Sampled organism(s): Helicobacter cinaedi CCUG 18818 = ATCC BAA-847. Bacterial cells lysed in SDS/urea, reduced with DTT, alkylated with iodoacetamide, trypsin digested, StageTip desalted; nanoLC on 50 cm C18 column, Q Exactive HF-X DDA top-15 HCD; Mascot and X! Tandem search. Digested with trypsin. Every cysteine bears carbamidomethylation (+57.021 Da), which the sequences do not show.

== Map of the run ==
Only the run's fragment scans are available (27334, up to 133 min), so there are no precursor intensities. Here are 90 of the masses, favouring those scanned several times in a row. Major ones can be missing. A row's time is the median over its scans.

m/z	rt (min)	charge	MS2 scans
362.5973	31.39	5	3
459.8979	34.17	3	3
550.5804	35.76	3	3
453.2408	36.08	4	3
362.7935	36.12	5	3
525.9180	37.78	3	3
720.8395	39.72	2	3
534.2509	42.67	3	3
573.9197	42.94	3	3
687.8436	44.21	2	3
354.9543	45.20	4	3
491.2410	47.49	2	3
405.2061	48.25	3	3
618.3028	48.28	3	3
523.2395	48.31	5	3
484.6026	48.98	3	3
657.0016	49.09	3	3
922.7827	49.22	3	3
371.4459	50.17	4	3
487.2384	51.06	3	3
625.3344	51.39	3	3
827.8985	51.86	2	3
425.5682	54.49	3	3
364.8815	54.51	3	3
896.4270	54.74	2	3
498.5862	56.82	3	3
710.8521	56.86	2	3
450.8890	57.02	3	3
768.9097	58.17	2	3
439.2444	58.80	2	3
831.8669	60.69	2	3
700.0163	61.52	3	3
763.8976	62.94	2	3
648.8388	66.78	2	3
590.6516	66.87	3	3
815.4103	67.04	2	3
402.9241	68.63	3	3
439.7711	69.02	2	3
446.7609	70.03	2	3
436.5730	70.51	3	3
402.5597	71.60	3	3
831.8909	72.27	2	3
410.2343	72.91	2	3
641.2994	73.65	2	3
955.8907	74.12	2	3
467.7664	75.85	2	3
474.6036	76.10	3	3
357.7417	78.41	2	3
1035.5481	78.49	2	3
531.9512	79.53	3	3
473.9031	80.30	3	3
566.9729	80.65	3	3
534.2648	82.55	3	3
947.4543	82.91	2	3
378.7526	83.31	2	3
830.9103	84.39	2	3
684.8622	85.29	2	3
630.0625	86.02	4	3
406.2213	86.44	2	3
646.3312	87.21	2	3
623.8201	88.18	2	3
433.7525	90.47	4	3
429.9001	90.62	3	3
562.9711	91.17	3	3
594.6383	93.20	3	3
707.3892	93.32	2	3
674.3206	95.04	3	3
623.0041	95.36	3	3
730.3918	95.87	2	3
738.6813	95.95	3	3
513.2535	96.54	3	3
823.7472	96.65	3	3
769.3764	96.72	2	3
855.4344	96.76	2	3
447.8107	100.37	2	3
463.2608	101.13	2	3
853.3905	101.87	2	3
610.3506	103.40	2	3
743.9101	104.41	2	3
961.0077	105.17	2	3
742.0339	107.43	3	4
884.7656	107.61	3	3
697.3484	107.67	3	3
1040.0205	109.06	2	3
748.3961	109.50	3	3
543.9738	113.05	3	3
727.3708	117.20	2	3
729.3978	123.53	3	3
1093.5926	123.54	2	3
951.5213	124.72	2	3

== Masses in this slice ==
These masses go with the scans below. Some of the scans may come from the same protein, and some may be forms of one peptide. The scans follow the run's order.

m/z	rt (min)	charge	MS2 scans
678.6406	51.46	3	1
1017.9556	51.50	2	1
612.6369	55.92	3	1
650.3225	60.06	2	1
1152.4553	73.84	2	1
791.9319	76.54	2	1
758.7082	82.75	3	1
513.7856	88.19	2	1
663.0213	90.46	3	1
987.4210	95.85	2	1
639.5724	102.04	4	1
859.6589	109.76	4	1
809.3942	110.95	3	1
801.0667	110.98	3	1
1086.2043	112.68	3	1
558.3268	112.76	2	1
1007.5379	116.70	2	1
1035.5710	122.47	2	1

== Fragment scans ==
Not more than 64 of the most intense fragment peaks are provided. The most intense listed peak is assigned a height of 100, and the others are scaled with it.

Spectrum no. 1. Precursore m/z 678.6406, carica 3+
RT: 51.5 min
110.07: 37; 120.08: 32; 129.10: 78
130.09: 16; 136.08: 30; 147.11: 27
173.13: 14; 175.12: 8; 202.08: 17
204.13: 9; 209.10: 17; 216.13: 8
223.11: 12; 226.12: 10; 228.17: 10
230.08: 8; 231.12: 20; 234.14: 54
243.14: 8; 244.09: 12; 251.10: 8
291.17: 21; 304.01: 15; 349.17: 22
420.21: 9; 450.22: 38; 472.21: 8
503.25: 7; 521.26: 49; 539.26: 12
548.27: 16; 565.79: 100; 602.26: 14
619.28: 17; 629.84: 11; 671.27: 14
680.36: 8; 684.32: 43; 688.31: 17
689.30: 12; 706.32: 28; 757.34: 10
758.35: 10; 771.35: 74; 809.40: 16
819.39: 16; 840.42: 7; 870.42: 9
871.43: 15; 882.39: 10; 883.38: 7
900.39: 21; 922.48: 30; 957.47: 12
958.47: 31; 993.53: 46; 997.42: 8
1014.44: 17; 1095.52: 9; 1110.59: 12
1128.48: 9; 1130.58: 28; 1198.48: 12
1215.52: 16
What each peak is: F immonium (120.08), y(1)-H2O (129.10), y(1)-NH3 (130.09), Y immonium (136.08), y(1) (147.11), SN internal (202.08), y(2)-H2O (216.13), SY-CO internal (223.11), b(2)-NH3 (226.12), DN internal (230.08), y(2) (234.14), b(2) (243.14), NE internal (244.09), SY internal (251.10), y(3) (349.17), y(4) (450.22), b(4) (472.21), y(5)-H2O (503.25), y(5) (521.26), b(5)-NH3 (602.26), b(5) (619.28), y(6) (684.32), b(6)-H2O (688.31), b(6) (706.32), y(7) (771.35), b(7) (819.39), y(8)-H2O (882.39), y(8) (900.39), y(9) (1014.44), y(10) (1128.48), y(11)-NH3 (1198.48), y(11) (1215.52)
Top hit: NKDNFSISNNESYATDSK (99%)
Source protein: Uncharacterized protein (HCBAA847_2169, A0AAI8MPH5)

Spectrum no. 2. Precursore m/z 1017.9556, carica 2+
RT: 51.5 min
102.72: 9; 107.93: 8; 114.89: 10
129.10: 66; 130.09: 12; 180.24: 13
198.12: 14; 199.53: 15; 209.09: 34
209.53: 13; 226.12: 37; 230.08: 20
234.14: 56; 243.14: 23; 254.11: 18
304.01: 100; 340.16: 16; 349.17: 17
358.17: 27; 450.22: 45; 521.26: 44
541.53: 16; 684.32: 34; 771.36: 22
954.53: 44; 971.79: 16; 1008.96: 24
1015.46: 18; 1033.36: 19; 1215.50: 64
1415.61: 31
What each peak is: y(1)-H2O (129.10), y(1)-NH3 (130.09), b(2)-NH3 (226.12), DN internal (230.08), y(2) (234.14), b(2) (243.14), b(3)-H2O (340.16), y(3) (349.17), b(3) (358.17), y(4) (450.22), y(5) (521.26), y(6) (684.32), y(7) (771.36), y(11) (1215.50), y(13) (1415.61)
Top hit: NKDNFSISNNESYATDSK picked at isotope +1 (98%)
Source protein: Uncharacterized protein (HCBAA847_2169, A0AAI8MPH5)

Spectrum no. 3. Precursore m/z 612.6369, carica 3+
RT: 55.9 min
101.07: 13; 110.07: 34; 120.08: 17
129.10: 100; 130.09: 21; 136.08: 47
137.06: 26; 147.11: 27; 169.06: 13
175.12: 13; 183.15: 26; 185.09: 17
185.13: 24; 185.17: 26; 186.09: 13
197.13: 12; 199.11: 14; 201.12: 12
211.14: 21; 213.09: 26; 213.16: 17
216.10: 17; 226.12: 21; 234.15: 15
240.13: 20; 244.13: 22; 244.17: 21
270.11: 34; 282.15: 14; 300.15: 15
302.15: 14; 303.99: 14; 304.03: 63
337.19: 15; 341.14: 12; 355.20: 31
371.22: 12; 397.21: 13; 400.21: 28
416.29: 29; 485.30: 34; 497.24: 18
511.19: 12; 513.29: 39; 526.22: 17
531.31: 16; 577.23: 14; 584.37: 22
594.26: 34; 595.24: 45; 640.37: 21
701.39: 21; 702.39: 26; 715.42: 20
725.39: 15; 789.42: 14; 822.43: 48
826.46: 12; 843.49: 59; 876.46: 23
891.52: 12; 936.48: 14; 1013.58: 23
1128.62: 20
What each peak is: Q immonium (101.07), y(1)-H2O (129.10), y(1)-NH3 (130.09), Y immonium (136.08), y(1) (147.11), b(2)-NH3 (169.06), b(2) (186.09), y(3)^2 (199.11), y(2) (234.15), y(3) (397.21), y(6) (725.39), y(7) (822.43), y(8) (936.48)
Top hit: ANDNDIQKNPLSQYSK picked at isotope +1 (90%)
Source protein: Penicillin-binding protein (mrdA, A0AAI8QH79)

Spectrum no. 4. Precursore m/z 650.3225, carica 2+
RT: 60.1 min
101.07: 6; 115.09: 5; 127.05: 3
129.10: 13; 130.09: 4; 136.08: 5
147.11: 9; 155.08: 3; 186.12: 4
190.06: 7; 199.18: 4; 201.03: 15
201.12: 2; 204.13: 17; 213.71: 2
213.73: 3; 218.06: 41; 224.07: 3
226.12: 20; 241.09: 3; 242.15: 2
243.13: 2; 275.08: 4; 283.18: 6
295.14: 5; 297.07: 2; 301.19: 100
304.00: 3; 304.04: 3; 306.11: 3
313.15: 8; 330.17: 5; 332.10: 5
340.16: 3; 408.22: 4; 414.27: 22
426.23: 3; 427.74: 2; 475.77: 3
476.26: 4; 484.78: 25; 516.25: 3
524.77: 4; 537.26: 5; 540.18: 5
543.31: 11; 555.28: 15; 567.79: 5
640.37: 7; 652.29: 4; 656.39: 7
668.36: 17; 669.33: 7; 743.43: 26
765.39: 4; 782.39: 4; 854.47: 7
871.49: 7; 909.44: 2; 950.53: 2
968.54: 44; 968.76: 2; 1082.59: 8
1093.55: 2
What each peak is: Q immonium (101.07), y(1)-H2O (129.10), y(1)-NH3 (130.09), y(1) (147.11), PG internal (155.08), y(2)-H2O (186.12), a(2) (190.06), SL internal (201.12), y(2) (204.13), b(2) (218.06), PQ internal (226.12), LE internal (243.13), CN internal (275.08), y(3)-H2O (283.18), PQS-H2O internal (295.14), y(3) (301.19), PQS internal (313.15), SLE internal (330.17), b(3) (332.10), NPQ internal (340.16), y(4) (414.27), PQSL internal (426.23), y(9)-H2O^2 (475.77), y(9)-NH3^2 (476.26), y(9)^2 (484.78), b(5)-NH3 (540.18), y(5) (543.31), PQSLE internal (555.28), PQSLEL internal (668.36), y(7) (743.43), y(8)-NH3 (854.47), y(8) (871.49), y(9)-H2O (950.53), y(9) (968.54), y(10) (1082.59)
Top hit: GCNPQSLELPGK (99%)
Source protein: L-serine dehydratase (HCBAA847_0685, A0AAI8MLT2)

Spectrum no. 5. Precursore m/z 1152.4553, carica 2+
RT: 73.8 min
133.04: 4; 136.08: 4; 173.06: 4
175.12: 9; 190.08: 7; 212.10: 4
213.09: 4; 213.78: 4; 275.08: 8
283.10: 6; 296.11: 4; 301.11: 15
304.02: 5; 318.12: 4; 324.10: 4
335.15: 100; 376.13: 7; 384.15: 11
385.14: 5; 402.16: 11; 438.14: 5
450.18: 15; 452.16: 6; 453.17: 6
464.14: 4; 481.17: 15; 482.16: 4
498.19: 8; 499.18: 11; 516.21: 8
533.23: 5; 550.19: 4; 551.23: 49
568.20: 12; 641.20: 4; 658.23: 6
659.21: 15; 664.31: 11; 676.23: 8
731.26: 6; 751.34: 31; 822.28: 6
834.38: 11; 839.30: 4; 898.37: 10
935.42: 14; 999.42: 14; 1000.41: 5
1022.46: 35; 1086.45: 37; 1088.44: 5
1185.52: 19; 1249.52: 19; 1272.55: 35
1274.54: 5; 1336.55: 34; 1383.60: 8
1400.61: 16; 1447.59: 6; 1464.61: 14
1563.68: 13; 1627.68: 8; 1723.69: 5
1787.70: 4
What each peak is: no ion series assigned
Top hit: not identified

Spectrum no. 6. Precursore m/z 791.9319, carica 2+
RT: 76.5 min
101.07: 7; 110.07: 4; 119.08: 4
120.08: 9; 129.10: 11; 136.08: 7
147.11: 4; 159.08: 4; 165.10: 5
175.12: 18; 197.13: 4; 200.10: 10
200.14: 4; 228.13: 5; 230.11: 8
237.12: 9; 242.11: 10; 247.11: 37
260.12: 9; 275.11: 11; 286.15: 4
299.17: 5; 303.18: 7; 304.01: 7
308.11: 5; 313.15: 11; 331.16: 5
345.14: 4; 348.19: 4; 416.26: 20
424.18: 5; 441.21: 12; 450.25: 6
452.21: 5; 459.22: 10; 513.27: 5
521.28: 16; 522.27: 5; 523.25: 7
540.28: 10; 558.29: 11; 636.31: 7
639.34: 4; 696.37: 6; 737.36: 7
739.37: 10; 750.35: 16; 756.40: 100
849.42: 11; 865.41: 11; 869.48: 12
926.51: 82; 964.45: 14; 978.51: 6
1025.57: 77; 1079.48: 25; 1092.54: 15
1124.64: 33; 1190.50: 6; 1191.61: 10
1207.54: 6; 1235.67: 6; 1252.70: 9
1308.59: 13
What each peak is: Q immonium (101.07), b(2) (159.08), y(1) (175.12), AQ internal (200.10), QV-CO internal (200.14), QV internal (228.13), GTA internal (230.11), b(3)-H2O (242.11), b(3) (260.12), y(2)-NH3 (286.15), AQV internal (299.17), y(2) (303.18), b(4)-H2O (313.15), b(4) (331.16), y(3) (416.26), b(5)-H2O (441.21), b(5) (459.22), b(6)-H2O (540.28), b(6) (558.29), b(7)-H2O (639.34), b(8)-H2O (696.37), y(6)-NH3 (739.37), y(6) (756.40), y(7) (869.48), y(8) (926.51), y(9) (1025.57), y(10) (1124.64), y(11)-NH3 (1235.67), y(11) (1252.70)
Top hit: TGTAQVVGIPQDIQR (99%)
Source protein: Penicillin-binding protein (mrdA, A0AAI8QH79)
Likely interfering peptide: TYQVNIQAQSEFR, 2+, precursor 792.40. Ions: y(6) (737.36), y(7) (865.41), y(9) (1092.54), y(10) (1191.61)

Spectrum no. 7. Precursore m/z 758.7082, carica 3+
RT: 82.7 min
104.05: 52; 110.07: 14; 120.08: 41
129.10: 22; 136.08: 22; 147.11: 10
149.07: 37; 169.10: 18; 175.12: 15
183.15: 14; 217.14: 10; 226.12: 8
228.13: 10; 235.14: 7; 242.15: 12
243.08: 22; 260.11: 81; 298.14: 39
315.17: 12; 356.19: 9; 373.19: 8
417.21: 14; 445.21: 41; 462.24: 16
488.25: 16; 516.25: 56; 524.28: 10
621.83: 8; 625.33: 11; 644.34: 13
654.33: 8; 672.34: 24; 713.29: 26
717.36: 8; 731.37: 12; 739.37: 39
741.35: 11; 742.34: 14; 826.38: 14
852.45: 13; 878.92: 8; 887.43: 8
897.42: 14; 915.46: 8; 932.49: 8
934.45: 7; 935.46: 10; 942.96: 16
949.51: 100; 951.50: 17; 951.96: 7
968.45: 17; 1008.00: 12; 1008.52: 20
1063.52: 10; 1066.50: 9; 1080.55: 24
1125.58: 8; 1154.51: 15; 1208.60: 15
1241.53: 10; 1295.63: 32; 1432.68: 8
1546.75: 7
What each peak is: M immonium (104.05), H immonium (110.07), Y immonium (136.08), y(1) (175.12), NL internal (228.13), QI internal (242.15), b(2)-NH3 (243.08), b(2) (260.11), IQN internal (356.19), b(3) (373.19), y(4) (524.28), y(5) (625.33), y(17)^3 (672.34), y(6) (739.37), y(7) (852.45), y(15)-NH3^2 (878.92), y(15)^2 (887.43), y(8)-NH3 (932.49), y(16)-NH3^2 (942.96), y(8) (949.51), y(17)^2 (1008.00), y(9)-NH3 (1063.52), b(9) (1066.50), y(9) (1080.55), y(10) (1208.60), y(11) (1295.63), y(12) (1432.68), y(13) (1546.75)
Top hit: MQIQNLNHSQMPINTSYVR (99%)
Source protein: Uncharacterized protein (HCBAA847_2169, A0AAI8MPH5)

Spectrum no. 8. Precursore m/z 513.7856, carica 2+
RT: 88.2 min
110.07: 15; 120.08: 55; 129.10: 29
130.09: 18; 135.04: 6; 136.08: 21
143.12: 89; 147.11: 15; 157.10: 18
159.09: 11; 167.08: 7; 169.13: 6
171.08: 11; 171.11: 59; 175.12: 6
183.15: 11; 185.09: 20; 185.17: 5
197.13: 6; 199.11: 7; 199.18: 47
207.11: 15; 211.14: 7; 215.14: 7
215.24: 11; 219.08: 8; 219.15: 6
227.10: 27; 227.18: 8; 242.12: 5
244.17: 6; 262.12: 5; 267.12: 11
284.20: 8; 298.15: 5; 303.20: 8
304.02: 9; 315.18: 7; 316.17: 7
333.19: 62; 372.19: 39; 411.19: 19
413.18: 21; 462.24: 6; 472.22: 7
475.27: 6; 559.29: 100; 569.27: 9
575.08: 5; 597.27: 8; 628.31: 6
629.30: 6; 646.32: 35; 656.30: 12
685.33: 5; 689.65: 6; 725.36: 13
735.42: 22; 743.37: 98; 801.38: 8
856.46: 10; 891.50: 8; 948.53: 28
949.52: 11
What each peak is: y(1)-H2O (129.10), y(1)-NH3 (130.09), a(2) (143.12), y(1) (147.11), PS-CO internal (157.10), W immonium (159.09), PS-H2O internal (167.08), b(2) (171.11), LP-CO internal (183.15), PS internal (185.09), PE-CO internal (199.11), IL-CO internal (199.18), LP internal (211.14), PE internal (227.10), IL internal (227.18), b(3) (284.20), y(2)-H2O (315.18), y(2)-NH3 (316.17), y(2) (333.19), y(6)^2 (372.19), PSPE internal (411.19), PEW internal (413.18), y(3) (462.24), y(4) (559.29), PSPEW internal (597.27), y(5)-H2O (628.31), y(5) (646.32), y(6)-H2O (725.36), y(6) (743.37), y(7) (856.46)
Top hit: GILPSPEWK (99%)
Source protein: Penicillin-binding protein (mrdA, A0AAI8QH79)

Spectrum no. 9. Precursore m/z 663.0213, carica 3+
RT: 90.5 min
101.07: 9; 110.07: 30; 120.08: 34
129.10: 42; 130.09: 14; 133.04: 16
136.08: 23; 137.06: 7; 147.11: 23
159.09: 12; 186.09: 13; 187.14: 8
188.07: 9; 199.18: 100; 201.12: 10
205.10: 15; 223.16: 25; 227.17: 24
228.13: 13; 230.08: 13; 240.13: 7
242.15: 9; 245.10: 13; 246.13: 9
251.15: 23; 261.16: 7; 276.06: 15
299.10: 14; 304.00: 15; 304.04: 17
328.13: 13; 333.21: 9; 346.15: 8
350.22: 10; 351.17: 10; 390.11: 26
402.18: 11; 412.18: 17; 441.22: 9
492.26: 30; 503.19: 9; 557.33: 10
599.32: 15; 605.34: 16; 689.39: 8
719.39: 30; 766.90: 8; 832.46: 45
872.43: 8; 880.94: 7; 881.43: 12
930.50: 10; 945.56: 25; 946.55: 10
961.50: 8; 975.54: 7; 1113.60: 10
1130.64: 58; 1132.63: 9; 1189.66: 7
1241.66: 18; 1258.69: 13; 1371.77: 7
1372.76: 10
What each peak is: Q immonium (101.07), y(1)-H2O (129.10), y(1)-NH3 (130.09), C(cam) immonium (133.04), y(1) (147.11), a(2) (199.18), b(2) (227.17), NDC internal (390.11), CLQ internal (402.18), y(4) (492.26), INDC internal (503.19), y(5) (605.34), y(6) (719.39), y(7) (832.46), y(15)-NH3^2 (872.43), y(15)^2 (880.94), y(8) (945.56), y(10)-NH3 (1113.60), y(10) (1130.64), y(11)-NH3 (1241.66), y(11) (1258.69), y(12) (1371.77), y(12) iso1 (1372.76)
Top hit: IINDCLQGQILNLCGKK (99%)
Source protein: L-serine dehydratase (HCBAA847_0685, A0AAI8MLT2)

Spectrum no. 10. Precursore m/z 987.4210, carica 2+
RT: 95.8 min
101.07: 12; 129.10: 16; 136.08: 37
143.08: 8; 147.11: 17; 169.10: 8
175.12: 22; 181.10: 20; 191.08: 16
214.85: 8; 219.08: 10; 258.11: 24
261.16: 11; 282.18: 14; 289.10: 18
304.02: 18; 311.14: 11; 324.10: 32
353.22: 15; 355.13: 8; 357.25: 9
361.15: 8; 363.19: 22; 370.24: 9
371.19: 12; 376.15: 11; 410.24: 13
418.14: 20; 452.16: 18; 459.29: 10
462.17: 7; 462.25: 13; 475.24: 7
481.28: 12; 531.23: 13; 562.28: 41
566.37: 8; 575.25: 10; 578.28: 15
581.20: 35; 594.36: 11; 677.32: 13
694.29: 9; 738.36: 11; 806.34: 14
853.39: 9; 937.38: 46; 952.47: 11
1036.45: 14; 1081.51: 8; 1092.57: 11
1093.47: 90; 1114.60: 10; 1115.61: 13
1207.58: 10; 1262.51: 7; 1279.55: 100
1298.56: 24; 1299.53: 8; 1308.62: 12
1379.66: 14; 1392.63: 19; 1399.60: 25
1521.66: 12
What each peak is: Q immonium (101.07), Y immonium (136.08), y(1) (175.12), QE internal (258.11), CQ internal (289.10), b(2) (324.10), QEI internal (371.19), CQE internal (418.14), b(3) (452.16), y(3) (475.24), y(4) (562.28), b(4) (581.20), b(5) (694.29), y(6) (806.34), b(7) (937.38), b(8) (1036.45), y(9) (1093.47), y(10)-NH3 (1262.51), y(10) (1279.55), y(11) (1392.63), y(12) (1521.66)
Top hit: YCQEIWGVMEDSYHR picked at isotope +1 (99%)
Source protein: L-serine dehydratase (HCBAA847_0685, A0AAI8MLT2)

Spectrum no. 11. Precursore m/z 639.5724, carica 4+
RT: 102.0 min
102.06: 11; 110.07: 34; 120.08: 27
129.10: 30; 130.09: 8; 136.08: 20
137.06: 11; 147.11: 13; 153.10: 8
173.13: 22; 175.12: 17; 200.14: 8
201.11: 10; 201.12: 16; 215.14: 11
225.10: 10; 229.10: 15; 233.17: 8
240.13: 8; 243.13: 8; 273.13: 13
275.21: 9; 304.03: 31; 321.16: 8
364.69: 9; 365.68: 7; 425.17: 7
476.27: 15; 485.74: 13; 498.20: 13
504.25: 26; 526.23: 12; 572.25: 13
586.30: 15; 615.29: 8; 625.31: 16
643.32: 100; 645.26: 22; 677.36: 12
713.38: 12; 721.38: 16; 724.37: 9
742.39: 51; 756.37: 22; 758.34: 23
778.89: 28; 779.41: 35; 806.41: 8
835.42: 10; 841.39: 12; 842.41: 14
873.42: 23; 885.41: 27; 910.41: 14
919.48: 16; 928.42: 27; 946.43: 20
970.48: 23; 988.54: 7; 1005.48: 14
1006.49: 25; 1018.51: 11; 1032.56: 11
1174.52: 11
What each peak is: E immonium (102.06), H immonium (110.07), F immonium (120.08), y(1)-H2O (129.10), y(1)-NH3 (130.09), y(1) (147.11), y(2) (275.21), b(4) (425.17), b(5) (572.25), y(5) (677.36), y(12)^2 (721.38), b(7) (756.37), y(13)^2 (778.89), y(6) (806.41), y(14)^2 (835.42), b(8) (885.41), y(7) (919.48), y(8) (1032.56)
Top hit: AESHFALEIDNASHLLELCEKK picked at isotope +1 (99%)
Source protein: L-serine dehydratase (HCBAA847_0685, A0AAI8MLT2)

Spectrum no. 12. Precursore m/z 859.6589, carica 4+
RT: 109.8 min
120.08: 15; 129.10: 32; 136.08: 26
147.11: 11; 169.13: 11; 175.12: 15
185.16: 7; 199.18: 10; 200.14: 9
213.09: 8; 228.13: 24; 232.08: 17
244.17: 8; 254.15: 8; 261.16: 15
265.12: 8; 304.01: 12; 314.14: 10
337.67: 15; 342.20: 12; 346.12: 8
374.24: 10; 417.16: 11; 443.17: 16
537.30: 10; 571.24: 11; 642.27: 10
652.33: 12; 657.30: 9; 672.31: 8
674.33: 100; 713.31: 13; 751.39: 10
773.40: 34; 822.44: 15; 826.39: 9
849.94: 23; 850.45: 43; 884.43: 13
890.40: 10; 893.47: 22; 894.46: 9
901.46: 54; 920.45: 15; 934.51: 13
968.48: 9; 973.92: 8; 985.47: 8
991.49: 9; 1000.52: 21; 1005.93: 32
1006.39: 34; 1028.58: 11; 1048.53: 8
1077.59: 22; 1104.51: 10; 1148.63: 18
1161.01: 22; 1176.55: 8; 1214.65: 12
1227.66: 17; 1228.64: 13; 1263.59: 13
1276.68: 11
What each peak is: y(1) (175.12), GGL internal (228.13), b(2) (232.08), PVG internal (254.15), y(5)^2 (337.67), b(3) (346.12), b(4) (417.16), y(5)-NH3 (657.30), y(5) (674.33), y(6) (773.40), y(7)-NH3 (884.43), y(7) (901.46), y(8) (1000.52), b(18)^2 (1005.93), b(22)^2 (1161.01), y(11) (1227.66)
Top hit: ACNAAEIAM[+15.9949]EHHLGLTCDPVGGLVQVPCIER picked at isotope +2 (90%)
Source protein: L-serine dehydratase (HCBAA847_0685, A0AAI8MLT2)

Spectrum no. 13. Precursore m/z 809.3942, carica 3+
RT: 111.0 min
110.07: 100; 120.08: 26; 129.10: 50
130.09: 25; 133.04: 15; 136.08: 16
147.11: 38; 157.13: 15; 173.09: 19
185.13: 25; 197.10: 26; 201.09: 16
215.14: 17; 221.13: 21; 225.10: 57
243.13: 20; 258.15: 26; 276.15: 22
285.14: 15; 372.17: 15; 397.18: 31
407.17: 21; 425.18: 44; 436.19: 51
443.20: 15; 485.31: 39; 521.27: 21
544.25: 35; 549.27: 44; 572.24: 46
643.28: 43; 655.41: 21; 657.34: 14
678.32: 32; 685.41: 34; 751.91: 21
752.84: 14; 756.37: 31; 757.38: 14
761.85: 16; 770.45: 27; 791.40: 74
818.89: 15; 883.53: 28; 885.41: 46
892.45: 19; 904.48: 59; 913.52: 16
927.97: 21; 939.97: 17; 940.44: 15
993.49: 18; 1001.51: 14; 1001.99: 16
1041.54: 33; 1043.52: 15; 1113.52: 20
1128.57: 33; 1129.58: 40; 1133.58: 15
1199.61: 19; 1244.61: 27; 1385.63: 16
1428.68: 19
What each peak is: H immonium (110.07), F immonium (120.08), y(1)-H2O (129.10), y(1)-NH3 (130.09), C(cam) immonium (133.04), y(1) (147.11), AL-CO internal (157.13), a(2) (173.09), AL internal (185.13), SH-CO internal (197.10), b(2) (201.09), LE-CO internal (215.14), SH internal (225.10), LE internal (243.13), y(2)-H2O (258.15), y(2) (276.15), HF internal (285.14), SHF internal (372.17), a(4) (397.18), b(4)-H2O (407.17), b(4) (425.18), y(3) (436.19), SHFA internal (443.20), y(8)^2 (521.27), a(5) (544.25), y(4) (549.27), b(5) (572.24), b(6) (643.28), y(11)^2 (657.34), y(5) (678.32), b(14)-H2O^2 (752.84), b(7) (756.37), b(14)^2 (761.85), y(6) (791.40), b(8) (885.41), y(15)^2 (892.45), y(7) (904.48), y(16)^2 (927.97), y(17)^2 (1001.51), y(8) (1041.54), b(10) (1113.52), y(9) (1128.57), y(9) iso1 (1129.58), y(10) (1199.61), b(13) (1385.63), y(12) (1428.68)
Top hit: AESHFALEIDNASHLLELCEK (99%)
Source protein: L-serine dehydratase (HCBAA847_0685, A0AAI8MLT2)

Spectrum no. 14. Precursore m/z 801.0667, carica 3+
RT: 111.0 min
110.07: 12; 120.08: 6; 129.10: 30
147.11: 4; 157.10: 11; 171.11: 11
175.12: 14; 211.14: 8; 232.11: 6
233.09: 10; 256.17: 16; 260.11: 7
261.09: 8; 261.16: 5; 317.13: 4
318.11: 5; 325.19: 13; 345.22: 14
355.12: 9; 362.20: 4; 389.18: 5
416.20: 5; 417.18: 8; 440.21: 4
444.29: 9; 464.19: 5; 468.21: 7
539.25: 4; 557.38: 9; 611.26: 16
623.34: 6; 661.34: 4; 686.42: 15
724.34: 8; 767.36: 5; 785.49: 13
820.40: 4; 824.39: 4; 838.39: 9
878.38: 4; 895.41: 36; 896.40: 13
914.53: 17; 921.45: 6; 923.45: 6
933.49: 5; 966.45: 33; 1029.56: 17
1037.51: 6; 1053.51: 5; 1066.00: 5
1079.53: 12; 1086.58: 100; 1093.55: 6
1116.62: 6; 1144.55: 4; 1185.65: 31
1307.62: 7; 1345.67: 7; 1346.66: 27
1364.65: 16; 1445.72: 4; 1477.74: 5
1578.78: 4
What each peak is: H immonium (110.07), F immonium (120.08), b(2) (171.11), y(1) (175.12), y(3) (464.19), y(4) (611.26), y(5) (724.34), y(6) (838.39), y(7)-NH3 (878.38), y(7) (895.41), b(10) (923.45), y(8) (966.45), y(19)^2 (1037.51), y(20)^2 (1066.00), y(9) (1079.53), y(11) (1307.62), y(12) (1364.65), y(13) (1477.74), y(14) (1578.78)
Top hit: IGVGPSSSHTLGPMLAGNLFCER picked at isotope +1 (99%)
Source protein: L-serine dehydratase (HCBAA847_0685, A0AAI8MLT2)

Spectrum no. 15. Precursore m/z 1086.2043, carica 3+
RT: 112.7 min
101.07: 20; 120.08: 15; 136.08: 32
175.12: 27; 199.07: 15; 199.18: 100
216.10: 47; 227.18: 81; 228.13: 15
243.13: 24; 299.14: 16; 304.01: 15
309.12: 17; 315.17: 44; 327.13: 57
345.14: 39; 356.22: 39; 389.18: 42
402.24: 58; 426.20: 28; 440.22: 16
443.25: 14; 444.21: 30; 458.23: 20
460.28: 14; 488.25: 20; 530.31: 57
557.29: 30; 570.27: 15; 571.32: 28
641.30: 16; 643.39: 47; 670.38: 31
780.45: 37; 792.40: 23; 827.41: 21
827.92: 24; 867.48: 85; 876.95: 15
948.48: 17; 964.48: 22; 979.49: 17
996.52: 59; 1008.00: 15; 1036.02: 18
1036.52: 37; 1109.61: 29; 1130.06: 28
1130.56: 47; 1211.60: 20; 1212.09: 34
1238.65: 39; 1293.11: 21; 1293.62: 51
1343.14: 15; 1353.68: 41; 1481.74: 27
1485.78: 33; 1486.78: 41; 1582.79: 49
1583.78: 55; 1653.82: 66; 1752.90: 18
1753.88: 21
What each peak is: Q immonium (101.07), F immonium (120.08), Y immonium (136.08), y(1) (175.12), a(2) (199.18), SQ internal (216.10), b(2) (227.18), QV internal (228.13), IE internal (243.13), SQV internal (315.17), ESQ-H2O internal (327.13), ESQ internal (345.14), b(3) (356.22), y(4) (402.24), b(4) (443.25), ESQV internal (444.21), IESQ internal (458.23), y(5) (530.31), b(5) (571.32), y(6) (643.39), b(6) (670.38), y(7) (780.45), y(15)^2 (827.41), y(15)^2 iso1 (827.92), y(8) (867.48), y(16)^2 (876.95), b(8)-NH3 (979.49), b(8) (996.52), y(20)^2 (1036.02), y(20)^2 iso1 (1036.52), y(10) (1109.61), y(22)^2 (1130.06), y(22)^2 iso1 (1130.56), y(23)^2 (1211.60), y(11) (1238.65), y(24)^2 (1293.11), y(24)^2 iso1 (1293.62), y(12) (1353.68), y(13) (1481.74), y(14) (1582.79), b(15)-H2O (1583.78), y(15) (1653.82), y(16) (1752.90)
Top hit: IIESQVYYSTGGGFVATQDELESHLQGGIR picked at isotope +2 (99%)
Source protein: L-serine dehydratase (HCBAA847_0685, A0AAI8MLT2)

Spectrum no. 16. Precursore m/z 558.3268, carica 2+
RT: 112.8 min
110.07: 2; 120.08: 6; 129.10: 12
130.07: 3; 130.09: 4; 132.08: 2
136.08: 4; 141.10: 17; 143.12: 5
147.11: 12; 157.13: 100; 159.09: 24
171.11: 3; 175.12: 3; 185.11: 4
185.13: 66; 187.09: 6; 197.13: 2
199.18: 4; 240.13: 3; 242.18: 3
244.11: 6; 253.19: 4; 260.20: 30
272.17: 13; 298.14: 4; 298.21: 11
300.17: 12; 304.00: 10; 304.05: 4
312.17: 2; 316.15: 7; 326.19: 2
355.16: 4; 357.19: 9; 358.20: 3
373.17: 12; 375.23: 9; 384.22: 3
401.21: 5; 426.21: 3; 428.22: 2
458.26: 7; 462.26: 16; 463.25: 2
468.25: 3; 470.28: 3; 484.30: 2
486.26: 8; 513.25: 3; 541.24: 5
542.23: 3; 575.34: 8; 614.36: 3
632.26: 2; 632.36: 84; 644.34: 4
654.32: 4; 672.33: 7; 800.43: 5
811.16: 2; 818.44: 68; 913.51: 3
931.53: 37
What each peak is: y(1)-H2O (129.10), y(1)-NH3 (130.09), GL-CO internal (143.12), y(1) (147.11), a(2) (157.13), W immonium (159.09), GL internal (171.11), b(2) (185.13), y(2)-H2O (242.18), WG internal (244.11), y(2) (260.20), LW-CO internal (272.17), LSD-H2O internal (298.14), b(3) (298.21), LW internal (300.17), LSD internal (316.15), LWG internal (357.19), y(3)-NH3 (358.20), GLSD internal (373.17), y(3) (375.23), y(7)-NH3^2 (401.21), y(4) (462.26), ILWG internal (470.28), b(4) (484.30), y(5) (575.34), y(6)-H2O (614.36), y(6) (632.36), y(7)-H2O (800.43), y(7) (818.44), y(8)-H2O (913.51), y(8) (931.53)
Top hit: AILWGLSDLK (99%)
Source protein: L-serine dehydratase (HCBAA847_0685, A0AAI8MLT2)

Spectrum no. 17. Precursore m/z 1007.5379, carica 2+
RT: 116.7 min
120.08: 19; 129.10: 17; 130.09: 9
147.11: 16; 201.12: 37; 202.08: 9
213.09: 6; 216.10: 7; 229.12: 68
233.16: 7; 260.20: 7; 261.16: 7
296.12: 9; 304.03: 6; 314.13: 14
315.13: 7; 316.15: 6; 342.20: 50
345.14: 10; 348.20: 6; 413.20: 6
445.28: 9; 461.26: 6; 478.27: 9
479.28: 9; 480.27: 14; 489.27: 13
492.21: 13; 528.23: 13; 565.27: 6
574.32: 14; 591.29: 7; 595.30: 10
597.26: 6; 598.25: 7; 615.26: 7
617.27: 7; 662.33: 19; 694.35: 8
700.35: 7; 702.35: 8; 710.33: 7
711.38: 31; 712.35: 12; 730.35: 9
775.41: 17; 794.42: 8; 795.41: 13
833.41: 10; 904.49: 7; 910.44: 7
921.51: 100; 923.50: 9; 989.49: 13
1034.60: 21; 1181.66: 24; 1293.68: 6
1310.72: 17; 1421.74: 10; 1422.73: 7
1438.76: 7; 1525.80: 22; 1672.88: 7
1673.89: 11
What each peak is: F immonium (120.08), y(1)-H2O (129.10), y(1)-NH3 (130.09), y(1) (147.11), a(2) (201.12), SQ internal (216.10), b(2) (229.12), IF-CO internal (233.16), y(2) (260.20), IF internal (261.16), ENA internal (315.13), b(3) (342.20), SQE internal (345.14), y(4) (445.28), y(8)^2 (461.26), b(4) (489.27), FSQE internal (492.21), y(5) (574.32), PLHEN internal (591.29), PLHENA internal (662.33), y(6)-NH3 (694.35), y(6) (711.38), b(7) (833.41), y(8)-NH3 (904.49), y(8) (921.51), y(9) (1034.60), y(10) (1181.66), y(11)-NH3 (1293.68), y(11) (1310.72), y(12)-NH3 (1421.74), b(12)-H2O (1422.73), y(12) (1438.76), y(13) (1525.80), y(14) (1672.88), y(14) iso1 (1673.89)
Top hit: DLIFSQEFLPLHENALK (99%)
Source protein: L-serine dehydratase (HCBAA847_0685, A0AAI8MLT2)

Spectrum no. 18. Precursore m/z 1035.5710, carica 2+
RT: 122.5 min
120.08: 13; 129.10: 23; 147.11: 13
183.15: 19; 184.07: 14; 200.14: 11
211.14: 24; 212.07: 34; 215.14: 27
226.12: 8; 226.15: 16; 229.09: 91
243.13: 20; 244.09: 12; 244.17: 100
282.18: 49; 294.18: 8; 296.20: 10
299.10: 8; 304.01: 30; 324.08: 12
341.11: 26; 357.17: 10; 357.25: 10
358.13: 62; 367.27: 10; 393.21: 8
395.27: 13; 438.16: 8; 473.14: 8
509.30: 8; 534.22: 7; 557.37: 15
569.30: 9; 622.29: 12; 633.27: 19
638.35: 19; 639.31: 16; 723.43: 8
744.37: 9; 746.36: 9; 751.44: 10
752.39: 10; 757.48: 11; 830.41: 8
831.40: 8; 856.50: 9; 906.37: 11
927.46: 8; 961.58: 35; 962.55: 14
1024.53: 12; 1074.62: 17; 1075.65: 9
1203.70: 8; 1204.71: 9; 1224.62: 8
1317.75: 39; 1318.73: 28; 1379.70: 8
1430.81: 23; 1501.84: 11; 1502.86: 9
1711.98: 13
What each peak is: F immonium (120.08), y(1)-H2O (129.10), y(1) (147.11), PL-CO internal (183.15), PL internal (211.14), b(2)-NH3 (212.07), EI-CO internal (215.14), y(2)-H2O (226.15), b(2) (229.09), EI internal (243.13), NE internal (244.09), y(2) (244.17), PLA internal (282.18), b(3)-NH3 (341.11), INE internal (357.17), y(3) (357.25), b(3) (358.13), PLAI internal (395.27), b(4)-NH3 (438.16), PLAIN internal (509.30), y(5) (557.37), b(6)-NH3 (622.29), PLAINE internal (638.35), b(6) (639.31), y(14)^2 (751.44), b(7) (752.39), y(7) (757.48), y(16)^2 (856.50), y(9) (961.58), y(11) (1203.70), y(11) iso1 (1204.71), y(12) (1317.75), y(13) (1430.81), y(16) (1711.98)
Top hit: NNEPLAINEIGFSISLIPK picked at isotope +1 (99%)
Source protein: Penicillin-binding protein (mrdA, A0AAI8QH79)

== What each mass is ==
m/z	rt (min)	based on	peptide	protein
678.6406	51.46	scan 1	NKDNFSISNNESYATDSK	Uncharacterized protein (A0AAI8MPH5)
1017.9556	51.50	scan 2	NKDNFSISNNESYATDSK picked at isotope +1	Uncharacterized protein (A0AAI8MPH5)
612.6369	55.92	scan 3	ANDNDIQKNPLSQYSK picked at isotope +1	mrdA
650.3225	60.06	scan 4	GCNPQSLELPGK	L-serine dehydratase (A0AAI8MLT2)
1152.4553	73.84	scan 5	unknown	-
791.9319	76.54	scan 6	TGTAQVVGIPQDIQR	mrdA
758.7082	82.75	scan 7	MQIQNLNHSQMPINTSYVR	Uncharacterized protein (A0AAI8MPH5)
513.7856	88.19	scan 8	GILPSPEWK	mrdA
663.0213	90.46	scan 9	IINDCLQGQILNLCGKK	L-serine dehydratase (A0AAI8MLT2)
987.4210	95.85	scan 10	YCQEIWGVMEDSYHR picked at isotope +1	L-serine dehydratase (A0AAI8MLT2)
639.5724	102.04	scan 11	AESHFALEIDNASHLLELCEKK picked at isotope +1	L-serine dehydratase (A0AAI8MLT2)
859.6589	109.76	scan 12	ACNAAEIAM[+15.9949]EHHLGLTCDPVGGLVQVPCIER picked at isotope +2	L-serine dehydratase (A0AAI8MLT2)
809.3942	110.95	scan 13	AESHFALEIDNASHLLELCEK	L-serine dehydratase (A0AAI8MLT2)
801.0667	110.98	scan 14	IGVGPSSSHTLGPMLAGNLFCER picked at isotope +1	L-serine dehydratase (A0AAI8MLT2)
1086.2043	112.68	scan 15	IIESQVYYSTGGGFVATQDELESHLQGGIR picked at isotope +2	L-serine dehydratase (A0AAI8MLT2)
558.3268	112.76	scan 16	AILWGLSDLK	L-serine dehydratase (A0AAI8MLT2)
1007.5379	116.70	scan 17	DLIFSQEFLPLHENALK	L-serine dehydratase (A0AAI8MLT2)
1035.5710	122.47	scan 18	NNEPLAINEIGFSISLIPK picked at isotope +1	mrdA

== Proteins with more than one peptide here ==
- Scans 1, 2 and 7: 2 peptides of Uncharacterized protein (HCBAA847_2169, A0AAI8MPH5). These scans cover residues 1-37 of its 107 residues.
- Scans 3, 6, 8 and 18: 4 peptides of Penicillin-binding protein (mrdA, A0AAI8QH79). These scans cover residues 60-78, 170-185, 407-415 and 520-534 of its 595 residues.
- Scans 4, 9, 10, 11, 12, 13, 14, 15, 16 and 17: 10 peptides of L-serine dehydratase (HCBAA847_0685, A0AAI8MLT2). These scans cover residues 9-31, 62-71, 83-99, 108-124, 134-185, 209-235 and 363-393 of its 453 residues.